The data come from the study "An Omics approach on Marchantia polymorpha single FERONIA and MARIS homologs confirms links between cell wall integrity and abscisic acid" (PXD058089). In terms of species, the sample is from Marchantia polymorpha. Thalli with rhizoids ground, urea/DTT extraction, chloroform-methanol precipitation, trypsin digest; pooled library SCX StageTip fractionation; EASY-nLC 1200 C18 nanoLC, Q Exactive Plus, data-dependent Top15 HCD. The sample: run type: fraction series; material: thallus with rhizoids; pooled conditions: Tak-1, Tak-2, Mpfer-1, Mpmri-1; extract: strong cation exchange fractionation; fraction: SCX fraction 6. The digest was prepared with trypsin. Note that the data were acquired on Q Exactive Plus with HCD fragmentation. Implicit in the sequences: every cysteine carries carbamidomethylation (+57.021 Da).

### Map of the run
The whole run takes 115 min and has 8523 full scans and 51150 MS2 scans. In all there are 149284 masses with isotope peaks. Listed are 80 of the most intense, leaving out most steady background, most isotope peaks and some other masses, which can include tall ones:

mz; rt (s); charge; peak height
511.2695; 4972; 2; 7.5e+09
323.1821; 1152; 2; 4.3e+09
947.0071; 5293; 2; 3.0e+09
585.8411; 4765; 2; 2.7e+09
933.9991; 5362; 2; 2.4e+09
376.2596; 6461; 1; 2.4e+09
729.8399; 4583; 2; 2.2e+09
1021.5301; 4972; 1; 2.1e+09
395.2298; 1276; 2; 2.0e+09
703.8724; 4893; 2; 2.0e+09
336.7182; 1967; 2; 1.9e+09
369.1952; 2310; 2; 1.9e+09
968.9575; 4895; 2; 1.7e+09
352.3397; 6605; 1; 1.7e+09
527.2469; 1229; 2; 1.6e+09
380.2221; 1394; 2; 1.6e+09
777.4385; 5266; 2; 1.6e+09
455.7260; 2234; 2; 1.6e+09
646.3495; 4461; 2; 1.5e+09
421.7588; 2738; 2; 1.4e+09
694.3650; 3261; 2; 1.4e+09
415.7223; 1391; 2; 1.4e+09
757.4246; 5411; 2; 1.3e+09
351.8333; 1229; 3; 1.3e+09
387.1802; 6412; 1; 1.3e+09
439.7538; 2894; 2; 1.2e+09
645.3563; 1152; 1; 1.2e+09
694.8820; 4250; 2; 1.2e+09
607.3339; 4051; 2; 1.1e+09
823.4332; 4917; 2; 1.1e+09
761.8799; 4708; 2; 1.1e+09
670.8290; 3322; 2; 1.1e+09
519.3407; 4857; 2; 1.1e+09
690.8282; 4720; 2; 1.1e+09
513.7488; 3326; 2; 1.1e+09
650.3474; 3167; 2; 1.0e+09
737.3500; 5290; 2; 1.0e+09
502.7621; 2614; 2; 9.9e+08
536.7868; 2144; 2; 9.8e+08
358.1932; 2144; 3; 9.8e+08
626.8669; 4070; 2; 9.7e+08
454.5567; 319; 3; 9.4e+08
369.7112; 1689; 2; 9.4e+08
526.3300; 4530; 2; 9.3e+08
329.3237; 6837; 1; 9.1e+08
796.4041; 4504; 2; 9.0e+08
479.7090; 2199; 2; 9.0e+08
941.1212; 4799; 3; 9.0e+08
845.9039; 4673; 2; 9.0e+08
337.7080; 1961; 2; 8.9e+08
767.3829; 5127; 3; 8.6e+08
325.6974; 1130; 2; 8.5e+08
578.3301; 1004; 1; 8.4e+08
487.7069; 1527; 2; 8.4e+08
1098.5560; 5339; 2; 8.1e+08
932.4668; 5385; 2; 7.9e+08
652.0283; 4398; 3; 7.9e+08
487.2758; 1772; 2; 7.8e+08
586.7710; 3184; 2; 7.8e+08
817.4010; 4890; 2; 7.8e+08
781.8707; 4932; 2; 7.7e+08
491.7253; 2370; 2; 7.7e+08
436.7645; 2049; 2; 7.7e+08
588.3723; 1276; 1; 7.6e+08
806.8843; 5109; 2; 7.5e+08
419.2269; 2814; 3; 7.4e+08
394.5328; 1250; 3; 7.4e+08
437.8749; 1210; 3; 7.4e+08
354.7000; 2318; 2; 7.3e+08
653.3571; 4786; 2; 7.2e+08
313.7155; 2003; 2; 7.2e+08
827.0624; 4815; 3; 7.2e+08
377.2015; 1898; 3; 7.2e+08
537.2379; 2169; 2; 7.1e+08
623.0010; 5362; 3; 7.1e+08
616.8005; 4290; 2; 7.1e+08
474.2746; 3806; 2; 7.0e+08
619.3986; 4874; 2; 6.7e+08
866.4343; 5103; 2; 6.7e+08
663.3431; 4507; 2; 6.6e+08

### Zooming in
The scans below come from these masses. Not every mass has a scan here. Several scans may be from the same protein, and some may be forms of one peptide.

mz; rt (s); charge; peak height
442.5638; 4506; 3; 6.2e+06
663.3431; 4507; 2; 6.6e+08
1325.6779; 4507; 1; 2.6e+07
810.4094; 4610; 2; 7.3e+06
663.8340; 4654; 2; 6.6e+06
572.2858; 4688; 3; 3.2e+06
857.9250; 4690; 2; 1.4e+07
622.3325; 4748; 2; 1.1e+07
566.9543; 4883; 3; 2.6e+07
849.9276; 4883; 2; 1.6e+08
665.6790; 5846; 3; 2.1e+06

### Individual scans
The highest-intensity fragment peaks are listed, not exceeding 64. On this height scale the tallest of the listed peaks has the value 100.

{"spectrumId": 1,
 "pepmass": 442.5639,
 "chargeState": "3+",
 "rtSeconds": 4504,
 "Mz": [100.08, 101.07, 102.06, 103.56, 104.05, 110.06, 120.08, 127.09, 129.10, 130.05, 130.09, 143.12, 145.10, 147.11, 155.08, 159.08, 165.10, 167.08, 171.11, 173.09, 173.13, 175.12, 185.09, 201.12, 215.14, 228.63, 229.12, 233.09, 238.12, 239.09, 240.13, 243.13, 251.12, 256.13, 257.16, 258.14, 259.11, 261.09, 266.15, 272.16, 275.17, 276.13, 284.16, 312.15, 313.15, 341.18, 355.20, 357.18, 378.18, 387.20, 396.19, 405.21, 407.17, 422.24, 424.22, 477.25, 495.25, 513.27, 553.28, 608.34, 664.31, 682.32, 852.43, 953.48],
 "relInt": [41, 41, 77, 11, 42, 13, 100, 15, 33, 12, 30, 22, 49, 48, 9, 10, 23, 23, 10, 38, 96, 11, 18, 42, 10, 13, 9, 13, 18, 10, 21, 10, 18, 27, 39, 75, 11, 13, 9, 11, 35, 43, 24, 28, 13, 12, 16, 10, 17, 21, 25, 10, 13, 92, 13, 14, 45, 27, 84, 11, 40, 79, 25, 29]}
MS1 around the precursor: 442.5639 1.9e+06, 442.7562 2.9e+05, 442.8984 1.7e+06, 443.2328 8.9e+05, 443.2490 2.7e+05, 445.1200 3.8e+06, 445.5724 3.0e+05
Peak labels: 101.07 is imm Q; 102.06 is imm E; 104.05 is imm M; 120.08 is imm F; 129.10 is y1-H2O; 130.09 is y1-NH3; 143.12 is GL-CO internal; 145.10 is a2; 147.11 is y1; 155.08 is b2-H2O; 159.08 is TG internal; 171.11 is GL internal; 173.09 is b2; 173.13 is TV-CO internal; 201.12 is TV internal; 215.14 is LE-CO internal; 233.09 is EM-CO internal; 243.13 is LE internal; 256.13 is b3-H2O; 257.16 is y2-H2O; 258.14 is y2-NH3; 261.09 is EM internal; 272.16 is TGL internal; 275.17 is y2; 276.13 is FQ internal; 355.20 is b4-H2O; 405.21 is y3-NH3; 407.17 is MFQ internal; 422.24 is y3; 513.27 is b6-H2O; 553.28 is y4; 664.31 is y5-H2O; 682.32 is y5; 852.43 is y7; 953.48 is y8
Peptide matches: {"ATTVTGLEMFQK": "99%"}
From: Elongation factor Tu (AXG93_1052s1180, A0A176VVX8)

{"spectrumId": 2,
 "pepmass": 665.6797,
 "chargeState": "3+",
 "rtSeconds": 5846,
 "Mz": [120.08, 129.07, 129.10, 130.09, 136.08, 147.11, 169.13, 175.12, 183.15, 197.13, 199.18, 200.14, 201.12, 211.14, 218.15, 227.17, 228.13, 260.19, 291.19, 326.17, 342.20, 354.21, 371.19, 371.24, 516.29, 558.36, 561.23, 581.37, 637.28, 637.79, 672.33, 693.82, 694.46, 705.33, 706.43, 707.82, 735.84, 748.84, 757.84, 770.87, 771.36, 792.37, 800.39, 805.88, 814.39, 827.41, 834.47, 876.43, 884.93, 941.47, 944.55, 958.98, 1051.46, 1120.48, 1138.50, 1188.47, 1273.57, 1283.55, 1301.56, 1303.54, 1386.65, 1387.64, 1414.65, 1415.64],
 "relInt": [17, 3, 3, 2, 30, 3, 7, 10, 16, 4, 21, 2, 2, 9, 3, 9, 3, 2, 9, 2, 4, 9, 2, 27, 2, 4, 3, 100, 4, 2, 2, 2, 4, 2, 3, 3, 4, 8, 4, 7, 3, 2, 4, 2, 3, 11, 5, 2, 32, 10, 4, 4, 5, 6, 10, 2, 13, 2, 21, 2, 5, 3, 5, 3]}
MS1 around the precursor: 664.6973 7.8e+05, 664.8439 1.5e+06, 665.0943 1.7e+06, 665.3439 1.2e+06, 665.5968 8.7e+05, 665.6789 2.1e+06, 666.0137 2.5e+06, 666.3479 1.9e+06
Peak labels: 136.08 is imm Y; 169.13 is PV-CO internal; 175.12 is y1; 183.15 is IP-CO internal; 197.13 is PV internal; 199.18 is a2; 211.14 is IP internal; 227.17 is b2; 291.19 is y5²⁺; 342.20 is b3; 354.21 is y3-NH3; 371.24 is y3; 581.37 is y5; 694.46 is y6; 770.87 is y13²⁺; 827.41 is y14²⁺; 884.93 is y15²⁺; 941.47 is y16²⁺; 944.55 is y8; 1051.46 is b9; 1120.48 is b10-H2O; 1138.50 is b10; 1273.57 is a11; 1283.55 is b11-H2O; 1301.56 is b11; 1386.65 is a12; 1414.65 is b12
Peptide matches: {"ILDLMDNVDSYIPIPVR, carrying a sodium ion in place of a proton (+21.982 Da) at an undetermined site": "90%"}
From: Elongation factor Tu (AXG93_1052s1180, A0A176VVX8)

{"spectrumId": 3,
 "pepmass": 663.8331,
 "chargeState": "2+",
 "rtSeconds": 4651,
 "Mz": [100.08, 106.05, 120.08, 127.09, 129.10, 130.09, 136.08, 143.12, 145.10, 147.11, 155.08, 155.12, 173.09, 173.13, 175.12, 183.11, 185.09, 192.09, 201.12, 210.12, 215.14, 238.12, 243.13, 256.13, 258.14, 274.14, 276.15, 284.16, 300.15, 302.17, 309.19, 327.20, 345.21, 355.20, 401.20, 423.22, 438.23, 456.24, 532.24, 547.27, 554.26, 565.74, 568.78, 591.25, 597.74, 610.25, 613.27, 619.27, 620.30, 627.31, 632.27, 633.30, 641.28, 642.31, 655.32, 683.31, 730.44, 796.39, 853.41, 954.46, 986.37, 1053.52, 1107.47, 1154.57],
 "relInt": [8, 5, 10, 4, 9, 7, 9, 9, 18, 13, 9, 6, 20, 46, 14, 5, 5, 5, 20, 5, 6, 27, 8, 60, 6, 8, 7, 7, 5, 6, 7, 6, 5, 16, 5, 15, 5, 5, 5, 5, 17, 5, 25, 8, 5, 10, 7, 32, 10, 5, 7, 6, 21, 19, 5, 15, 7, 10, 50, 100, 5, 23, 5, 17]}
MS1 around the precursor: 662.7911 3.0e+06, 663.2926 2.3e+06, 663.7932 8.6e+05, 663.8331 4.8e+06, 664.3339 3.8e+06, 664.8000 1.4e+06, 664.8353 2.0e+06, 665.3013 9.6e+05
Against scan 1, this peptide measures about 0.98 Da heavier. Recurring here: that scan's b2 and y1. Moved by the same mass: that scan's y2 to 276.15, y3 to 423.22, y4 to 554.26, y5 to 683.31, y7 to 853.41.
Peak labels: 120.08 is imm F; 129.10 is y1-H2O; 130.09 is y1-NH3; 145.10 is a2; 147.11 is y1; 155.08 is b2-H2O; 173.09 is b2; 173.13 is TV-CO internal; 183.11 is TV-H2O internal; 201.12 is TV internal; 215.14 is LE-CO internal; 243.13 is LE internal; 256.13 is b3-H2O; 258.14 is y2-H2O; 274.14 is b3; 276.15 is y2; 284.16 is TTV-H2O internal; 300.15 is GLE internal; 302.17 is TTV internal; 355.20 is b4-H2O; 401.20 is TGLE internal; 423.22 is y3; 456.24 is b5-H2O; 554.26 is y4; 568.78 is y10-H2O²⁺; 655.32 is precursor-NH3²⁺; 683.31 is y5; 796.39 is y6; 853.41 is y7; 954.46 is y8; 1053.52 is y9; 1154.57 is y10
Peptide matches: {"ATTVTGLEMFQ(deam)K": "99%"}
From: Elongation factor Tu (AXG93_1052s1180, A0A176VVX8)

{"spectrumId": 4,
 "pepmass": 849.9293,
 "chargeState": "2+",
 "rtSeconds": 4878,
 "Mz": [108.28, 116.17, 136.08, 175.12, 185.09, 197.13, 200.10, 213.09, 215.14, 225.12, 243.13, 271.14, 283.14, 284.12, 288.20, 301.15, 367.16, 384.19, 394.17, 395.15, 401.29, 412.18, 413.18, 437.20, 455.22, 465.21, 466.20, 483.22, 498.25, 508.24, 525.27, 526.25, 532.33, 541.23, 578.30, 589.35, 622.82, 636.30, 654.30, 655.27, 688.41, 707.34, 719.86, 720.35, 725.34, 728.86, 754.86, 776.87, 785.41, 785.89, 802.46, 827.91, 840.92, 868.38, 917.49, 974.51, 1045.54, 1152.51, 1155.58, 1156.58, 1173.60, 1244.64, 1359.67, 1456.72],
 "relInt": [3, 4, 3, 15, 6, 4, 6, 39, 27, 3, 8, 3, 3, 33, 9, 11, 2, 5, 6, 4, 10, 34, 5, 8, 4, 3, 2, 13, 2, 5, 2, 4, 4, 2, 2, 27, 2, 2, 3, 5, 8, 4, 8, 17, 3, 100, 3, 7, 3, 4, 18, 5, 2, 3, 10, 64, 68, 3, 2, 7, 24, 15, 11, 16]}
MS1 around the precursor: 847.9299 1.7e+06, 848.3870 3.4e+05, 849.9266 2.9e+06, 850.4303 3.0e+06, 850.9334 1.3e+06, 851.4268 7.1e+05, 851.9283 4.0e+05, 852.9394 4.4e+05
Peak labels: 175.12 is y1; 185.09 is PD-CO internal; 200.10 is AQ internal; 213.09 is PD internal; 215.14 is a2; 225.12 is b2-H2O; 243.13 is b2; 271.14 is AQA internal; 284.12 is PDA internal; 288.20 is y2; 401.29 is y3; 412.18 is PDAQ internal; 437.20 is b4-H2O; 483.22 is PDAQA internal; 498.25 is a5; 508.24 is b5-H2O; 526.25 is b5; 532.33 is y4; 578.30 is y11-H2O²⁺; 589.35 is y5; 622.82 is y12²⁺; 636.30 is b6-H2O; 654.30 is b6; 688.41 is y6; 707.34 is b7-H2O; 719.86 is y14-H2O²⁺; 720.35 is y14-NH3²⁺; 725.34 is b7; 728.86 is y14²⁺; 785.41 is y15²⁺; 802.46 is y7; 840.92 is precursor-H2O²⁺; 917.49 is y8; 974.51 is y9; 1045.54 is y10; 1156.58 is y11-NH3; 1173.60 is y11; 1244.64 is y12; 1359.67 is y13; 1456.72 is y14
Peptide matches: {"ELPDAQAGDNVGMLLR": "99%"}
From: Elongation factor Tu (AXG93_1052s1180, A0A176VVX8)

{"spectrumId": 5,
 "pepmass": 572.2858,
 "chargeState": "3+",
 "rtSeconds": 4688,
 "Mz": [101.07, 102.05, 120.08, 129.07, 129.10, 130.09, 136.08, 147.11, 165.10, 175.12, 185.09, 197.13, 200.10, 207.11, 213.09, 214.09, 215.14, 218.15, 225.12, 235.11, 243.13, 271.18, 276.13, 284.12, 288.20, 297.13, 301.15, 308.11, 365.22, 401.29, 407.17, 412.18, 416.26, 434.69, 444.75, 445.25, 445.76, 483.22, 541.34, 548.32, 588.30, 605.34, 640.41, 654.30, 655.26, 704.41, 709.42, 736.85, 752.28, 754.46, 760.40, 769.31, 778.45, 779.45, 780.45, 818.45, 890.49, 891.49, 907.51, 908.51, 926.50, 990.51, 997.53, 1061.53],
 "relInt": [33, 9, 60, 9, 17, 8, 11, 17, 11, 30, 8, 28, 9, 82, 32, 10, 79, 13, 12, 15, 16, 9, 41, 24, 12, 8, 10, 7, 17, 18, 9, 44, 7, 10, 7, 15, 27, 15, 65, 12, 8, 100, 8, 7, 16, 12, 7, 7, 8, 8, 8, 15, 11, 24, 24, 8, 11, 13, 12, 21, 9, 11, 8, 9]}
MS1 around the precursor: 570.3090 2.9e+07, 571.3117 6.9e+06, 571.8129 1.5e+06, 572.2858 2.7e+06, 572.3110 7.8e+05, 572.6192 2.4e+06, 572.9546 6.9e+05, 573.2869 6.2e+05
Relative to scan 4, the neutral mass is about 15.99 Da heavier. Shared peaks include scan 4's b2, b6, y1, y2 and y3. Moved by the same mass: that scan's y4 to 548.32, y5 to 605.34, y6 to 704.41, y7 to 818.45, y9 to 990.51.
Peak labels: 101.07 is imm Q; 102.05 is a1; 175.12 is y1; 215.14 is a2; 225.12 is b2-H2O; 243.13 is b2; 271.18 is y2-NH3; 284.12 is PDA internal; 288.20 is y2; 401.29 is y3; 412.18 is PDAQ internal; 483.22 is PDAQA internal; 541.34 is y5-CH4SO; 548.32 is y4; 605.34 is y5; 640.41 is y6-CH4SO; 654.30 is b6; 704.41 is y6; 736.85 is y14²⁺; 818.45 is y7; 926.50 is y9-CH4SO; 990.51 is y9; 997.53 is y10-CH4SO; 1061.53 is y10
Peptide matches: {"ELPDAQAGDNVGM(ox)LLR": "99%"}
From: Elongation factor Tu (AXG93_1052s1180, A0A176VVX8)

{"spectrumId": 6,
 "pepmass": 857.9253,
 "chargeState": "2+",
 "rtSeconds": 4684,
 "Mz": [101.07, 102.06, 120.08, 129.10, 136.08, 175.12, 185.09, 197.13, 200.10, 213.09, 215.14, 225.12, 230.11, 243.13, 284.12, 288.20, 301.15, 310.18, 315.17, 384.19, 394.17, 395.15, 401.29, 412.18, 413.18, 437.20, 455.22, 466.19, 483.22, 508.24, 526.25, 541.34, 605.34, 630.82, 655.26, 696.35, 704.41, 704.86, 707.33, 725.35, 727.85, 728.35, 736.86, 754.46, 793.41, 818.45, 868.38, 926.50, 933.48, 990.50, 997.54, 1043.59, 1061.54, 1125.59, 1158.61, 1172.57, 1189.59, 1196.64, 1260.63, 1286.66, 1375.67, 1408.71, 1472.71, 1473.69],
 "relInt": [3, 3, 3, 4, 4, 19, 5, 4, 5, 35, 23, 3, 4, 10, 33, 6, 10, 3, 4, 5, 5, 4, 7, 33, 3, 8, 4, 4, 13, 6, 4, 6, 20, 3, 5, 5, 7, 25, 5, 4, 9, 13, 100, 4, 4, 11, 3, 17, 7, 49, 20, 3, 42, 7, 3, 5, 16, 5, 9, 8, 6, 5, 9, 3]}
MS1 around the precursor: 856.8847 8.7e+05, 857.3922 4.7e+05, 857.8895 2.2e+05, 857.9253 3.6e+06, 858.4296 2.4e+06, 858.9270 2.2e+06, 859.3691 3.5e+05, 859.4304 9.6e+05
The same neutral mass as scan 5, in a different charge state and at about the same time. Shared peaks include scan 5's y2, y3, y5, y6, y7, y9, y10 and y14²⁺.
Peak labels: 101.07 is imm Q; 102.06 is a1; 175.12 is y1; 185.09 is PD-CO internal; 200.10 is AQ internal; 213.09 is PD internal; 215.14 is a2; 225.12 is b2-H2O; 243.13 is b2; 284.12 is PDA internal; 288.20 is y2; 401.29 is y3; 412.18 is PDAQ internal; 437.20 is b4-H2O; 483.22 is PDAQA internal; 508.24 is b5-H2O; 526.25 is b5; 541.34 is y5-CH4SO; 605.34 is y5; 630.82 is y12²⁺; 704.41 is y6; 704.86 is y14-CH4SO²⁺; 707.33 is b7-H2O; 725.35 is b7; 727.85 is y14-H2O²⁺; 728.35 is y14-NH3²⁺; 736.86 is y14²⁺; 754.46 is y7-CH4SO; 793.41 is y15²⁺; 818.45 is y7; 926.50 is y9-CH4SO; 933.48 is y8; 990.50 is y9; 997.54 is y10-CH4SO; 1061.54 is y10; 1125.59 is y11-CH4SO; 1172.57 is y11-NH3; 1189.59 is y11; 1260.63 is y12; 1375.67 is y13; 1408.71 is y14-CH4SO; 1472.71 is y14
Peptide matches: {"ELPDAQAGDNVGM(ox)LLR": "99%"}
From: Elongation factor Tu (AXG93_1052s1180, A0A176VVX8)

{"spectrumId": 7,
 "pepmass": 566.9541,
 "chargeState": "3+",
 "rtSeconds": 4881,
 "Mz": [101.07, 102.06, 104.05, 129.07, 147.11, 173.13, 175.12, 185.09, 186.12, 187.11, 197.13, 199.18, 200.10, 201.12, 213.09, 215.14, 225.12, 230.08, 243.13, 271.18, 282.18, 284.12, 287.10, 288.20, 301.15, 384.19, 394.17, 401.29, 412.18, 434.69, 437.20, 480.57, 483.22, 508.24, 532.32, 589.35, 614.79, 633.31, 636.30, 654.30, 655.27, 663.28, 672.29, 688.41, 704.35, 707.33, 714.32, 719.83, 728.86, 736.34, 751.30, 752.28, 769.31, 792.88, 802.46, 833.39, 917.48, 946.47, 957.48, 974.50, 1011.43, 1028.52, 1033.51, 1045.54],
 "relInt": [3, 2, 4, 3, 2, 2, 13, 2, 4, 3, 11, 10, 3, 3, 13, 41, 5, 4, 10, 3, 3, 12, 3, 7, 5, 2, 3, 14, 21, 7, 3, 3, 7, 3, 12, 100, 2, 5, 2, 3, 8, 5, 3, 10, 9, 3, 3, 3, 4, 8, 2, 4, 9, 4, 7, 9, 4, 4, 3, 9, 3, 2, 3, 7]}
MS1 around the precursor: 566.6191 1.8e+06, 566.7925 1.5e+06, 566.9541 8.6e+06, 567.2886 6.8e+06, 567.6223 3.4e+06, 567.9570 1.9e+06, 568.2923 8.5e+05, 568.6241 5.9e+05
The same neutral mass as scan 4, in a different charge state and at about the same time. Recurring here: that scan's y4, y5, y6, y7, y8, y9, y10 and y14²⁺.
Peak labels: 101.07 is imm Q; 102.06 is a1; 104.05 is imm M; 129.07 is AG internal; 175.12 is y1; 185.09 is PD-CO internal; 200.10 is AQ internal; 213.09 is PD internal; 215.14 is a2; 225.12 is b2-H2O; 230.08 is DN internal; 243.13 is b2; 271.18 is y2-NH3; 284.12 is PDA internal; 287.10 is GDN internal; 288.20 is y2; 401.29 is y3; 412.18 is PDAQ internal; 437.20 is b4-H2O; 483.22 is PDAQA internal; 508.24 is b5-H2O; 532.32 is y4; 589.35 is y5; 636.30 is b6-H2O; 654.30 is b6; 688.41 is y6; 707.33 is b7-H2O; 728.86 is y14²⁺; 802.46 is y7; 917.48 is y8; 957.48 is y9-NH3; 974.50 is y9; 1011.43 is b10; 1028.52 is y10-NH3; 1045.54 is y10
Peptide matches: {"ELPDAQAGDNVGMLLR": "99%"}
From: Elongation factor Tu (AXG93_1052s1180, A0A176VVX8)
Probable second peptide in the scan: VSLEACVQAR/2 at m/z 566.79, with 187.11 is b2; 633.31 is y5; 704.35 is y6; 833.39 is y7; 946.47 is y8; 1033.51 is y9

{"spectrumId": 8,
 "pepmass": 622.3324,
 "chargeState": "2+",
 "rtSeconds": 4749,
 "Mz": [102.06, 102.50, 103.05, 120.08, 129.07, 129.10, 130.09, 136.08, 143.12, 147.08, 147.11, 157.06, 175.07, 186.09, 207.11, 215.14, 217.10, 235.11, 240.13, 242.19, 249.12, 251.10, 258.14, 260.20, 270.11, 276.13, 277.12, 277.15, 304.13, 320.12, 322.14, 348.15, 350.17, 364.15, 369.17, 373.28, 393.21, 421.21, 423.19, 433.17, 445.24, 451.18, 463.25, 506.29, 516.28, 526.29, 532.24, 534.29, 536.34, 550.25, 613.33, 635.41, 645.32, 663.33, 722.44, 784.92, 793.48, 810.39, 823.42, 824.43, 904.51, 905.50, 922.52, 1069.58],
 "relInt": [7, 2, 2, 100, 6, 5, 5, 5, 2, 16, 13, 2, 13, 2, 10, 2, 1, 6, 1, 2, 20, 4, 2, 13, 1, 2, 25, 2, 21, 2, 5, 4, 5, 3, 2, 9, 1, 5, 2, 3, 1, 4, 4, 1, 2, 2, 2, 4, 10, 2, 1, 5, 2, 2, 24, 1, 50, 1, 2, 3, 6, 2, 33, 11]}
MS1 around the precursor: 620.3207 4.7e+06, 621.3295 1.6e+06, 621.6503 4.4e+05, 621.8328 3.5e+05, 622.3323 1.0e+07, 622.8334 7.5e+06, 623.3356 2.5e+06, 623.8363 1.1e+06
Peak labels: 102.06 is imm E; 120.08 is imm F; 129.10 is y1-H2O; 130.09 is y1-NH3; 136.08 is imm Y; 147.08 is a2; 147.11 is y1; 157.06 is b2-H2O; 175.07 is b2; 207.11 is SF-CO internal; 217.10 is SF-H2O internal; 235.11 is SF internal; 240.13 is ASV-H2O internal; 242.19 is y2-H2O; 249.12 is FE-CO internal; 258.14 is ASV internal; 260.20 is y2; 277.12 is FE internal; 304.13 is b3-H2O; 322.14 is b3; 348.15 is FEA internal; 350.17 is SVY internal; 364.15 is SFE internal; 373.28 is y3; 421.21 is ASVY internal; 423.19 is a4; 433.17 is b4-H2O; 451.18 is b4; 463.25 is SVYI internal; 526.29 is y9-H2O²⁺; 536.34 is y4; 613.33 is precursor-H2O²⁺; 635.41 is y5; 722.44 is y6; 793.48 is y7; 904.51 is y8-H2O; 905.50 is y8-NH3; 922.52 is y8; 1069.58 is y9
Peptide matches: {"SSFEASVYILK": "99%"}
From: Elongation factor Tu (AXG93_1052s1180, A0A176VVX8)

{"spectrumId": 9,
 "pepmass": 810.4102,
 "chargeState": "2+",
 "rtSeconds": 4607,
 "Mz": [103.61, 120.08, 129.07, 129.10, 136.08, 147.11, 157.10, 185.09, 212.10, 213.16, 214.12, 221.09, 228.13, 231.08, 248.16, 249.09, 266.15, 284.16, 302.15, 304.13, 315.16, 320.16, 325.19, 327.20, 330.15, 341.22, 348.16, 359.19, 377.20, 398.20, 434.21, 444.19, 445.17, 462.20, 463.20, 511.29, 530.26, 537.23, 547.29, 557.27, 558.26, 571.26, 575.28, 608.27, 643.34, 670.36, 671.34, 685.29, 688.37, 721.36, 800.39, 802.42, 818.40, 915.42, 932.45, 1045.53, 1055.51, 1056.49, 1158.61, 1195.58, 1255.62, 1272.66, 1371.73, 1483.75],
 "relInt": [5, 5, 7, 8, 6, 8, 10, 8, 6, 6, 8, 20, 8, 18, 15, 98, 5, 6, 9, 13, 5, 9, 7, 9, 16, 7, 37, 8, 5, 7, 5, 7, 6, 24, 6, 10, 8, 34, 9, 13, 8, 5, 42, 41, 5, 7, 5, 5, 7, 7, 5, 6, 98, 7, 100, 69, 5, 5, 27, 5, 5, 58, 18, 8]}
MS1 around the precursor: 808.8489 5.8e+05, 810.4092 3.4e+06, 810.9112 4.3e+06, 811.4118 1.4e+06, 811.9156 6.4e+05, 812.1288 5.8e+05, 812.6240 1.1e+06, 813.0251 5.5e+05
Peak labels: 129.10 is y1-H2O; 147.11 is y1; 185.09 is b2-CH4SO; 212.10 is NP internal; 214.12 is VN internal; 221.09 is a2; 228.13 is NL internal; 231.08 is b2-H2O; 248.16 is y2; 249.09 is b2; 284.16 is b3-CH4SO; 315.16 is TVN internal; 320.16 is a3; 325.19 is INP internal; 327.20 is VNL internal; 330.15 is b3-H2O; 341.22 is NLI internal; 348.16 is b3; 359.19 is y3-H2O; 377.20 is y3; 398.20 is b4-CH4SO; 434.21 is a4; 444.19 is b4-H2O; 445.17 is b4-NH3; 462.20 is b4; 511.29 is b5-CH4SO; 537.23 is y4; 547.29 is a5; 557.27 is b5-H2O; 558.26 is b5-NH3; 575.28 is b5; 608.27 is y5; 670.36 is b6-H2O; 671.34 is b6-NH3; 688.37 is b6; 800.39 is y7-H2O; 802.42 is b7; 818.40 is y7; 915.42 is y8-NH3; 932.45 is y8; 1045.53 is y9; 1158.61 is y10; 1272.66 is y11; 1371.73 is y12
Peptide matches: {"M(ox)TVNLINPIACETK": "99%"}
From: Elongation factor Tu (AXG93_1052s1180, A0A176VVX8)

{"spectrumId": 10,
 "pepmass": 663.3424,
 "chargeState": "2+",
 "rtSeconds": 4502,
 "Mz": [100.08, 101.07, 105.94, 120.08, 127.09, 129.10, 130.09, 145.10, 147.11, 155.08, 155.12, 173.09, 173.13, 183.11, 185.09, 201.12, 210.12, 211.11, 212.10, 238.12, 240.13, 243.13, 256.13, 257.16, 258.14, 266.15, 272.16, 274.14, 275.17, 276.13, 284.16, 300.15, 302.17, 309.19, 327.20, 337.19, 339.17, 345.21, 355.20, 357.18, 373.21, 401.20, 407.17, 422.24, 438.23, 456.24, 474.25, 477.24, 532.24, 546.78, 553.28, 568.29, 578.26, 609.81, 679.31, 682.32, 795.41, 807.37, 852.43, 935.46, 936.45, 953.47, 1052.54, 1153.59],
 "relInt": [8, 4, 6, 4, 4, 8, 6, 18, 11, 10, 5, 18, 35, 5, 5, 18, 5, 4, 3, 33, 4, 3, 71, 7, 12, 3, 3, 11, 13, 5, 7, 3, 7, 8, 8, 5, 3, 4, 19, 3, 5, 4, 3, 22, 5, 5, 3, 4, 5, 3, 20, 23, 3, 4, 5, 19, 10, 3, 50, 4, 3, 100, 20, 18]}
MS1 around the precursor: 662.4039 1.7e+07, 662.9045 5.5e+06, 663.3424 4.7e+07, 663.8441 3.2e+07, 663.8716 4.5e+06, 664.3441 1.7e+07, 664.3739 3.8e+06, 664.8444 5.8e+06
Same neutral mass as scan 1, in a different charge state and at about the same time. Shared peaks include that scan's b2, y1, y2, y3, y4, y5, y7 and y8.
Peak labels: 101.07 is imm Q; 120.08 is imm F; 129.10 is y1-H2O; 130.09 is y1-NH3; 145.10 is a2; 147.11 is y1; 155.08 is b2-H2O; 173.09 is b2; 173.13 is TV-CO internal; 183.11 is TV-H2O internal; 201.12 is TV internal; 243.13 is LE internal; 256.13 is b3-H2O; 257.16 is y2-H2O; 258.14 is y2-NH3; 272.16 is TGL internal; 274.14 is b3; 275.17 is y2; 276.13 is FQ internal; 284.16 is TTV-H2O internal; 300.15 is GLE internal; 302.17 is TTV internal; 345.21 is a4; 355.20 is b4-H2O; 373.21 is b4; 401.20 is TGLE internal; 407.17 is MFQ internal; 422.24 is y3; 456.24 is b5-H2O; 474.25 is b5; 477.24 is y8²⁺; 553.28 is y4; 568.29 is y10-H2O²⁺; 682.32 is y5; 795.41 is y6; 852.43 is y7; 935.46 is y8-H2O; 936.45 is y8-NH3; 953.47 is y8; 1052.54 is y9; 1153.59 is y10
Peptide matches: {"ATTVTGLEMFQK": "99%"}
From: Elongation factor Tu (AXG93_1052s1180, A0A176VVX8)

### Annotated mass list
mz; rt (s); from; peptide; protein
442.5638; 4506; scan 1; ATTVTGLEMFQK; Elongation factor Tu (A0A176VVX8)
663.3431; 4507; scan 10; ATTVTGLEMFQK; Elongation factor Tu (A0A176VVX8)
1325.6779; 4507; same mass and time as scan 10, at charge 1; ATTVTGLEMFQK; Elongation factor Tu (A0A176VVX8)
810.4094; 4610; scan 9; M(ox)TVNLINPIACETK; Elongation factor Tu (A0A176VVX8)
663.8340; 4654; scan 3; ATTVTGLEMFQ(deam)K; Elongation factor Tu (A0A176VVX8)
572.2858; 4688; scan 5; ELPDAQAGDNVGM(ox)LLR; Elongation factor Tu (A0A176VVX8)
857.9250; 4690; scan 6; ELPDAQAGDNVGM(ox)LLR; Elongation factor Tu (A0A176VVX8)
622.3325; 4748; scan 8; SSFEASVYILK; Elongation factor Tu (A0A176VVX8)
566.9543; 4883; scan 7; ELPDAQAGDNVGMLLR; Elongation factor Tu (A0A176VVX8)
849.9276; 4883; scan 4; ELPDAQAGDNVGMLLR; Elongation factor Tu (A0A176VVX8)
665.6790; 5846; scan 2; ILDLMDNVDSYIPIPVR, carrying a sodium ion in place of a proton (+21.982 Da) at an undetermined site; Elongation factor Tu (A0A176VVX8)

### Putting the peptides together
- Scans 1, 2, 3, 4, 5, 6, 7, 8, 9 and 10: 5 peptides of Elongation factor Tu (AXG93_1052s1180, A0A176VVX8). These scans cover residues 311-327, 375-402, 425-435 and 486-499 of its 521 residues.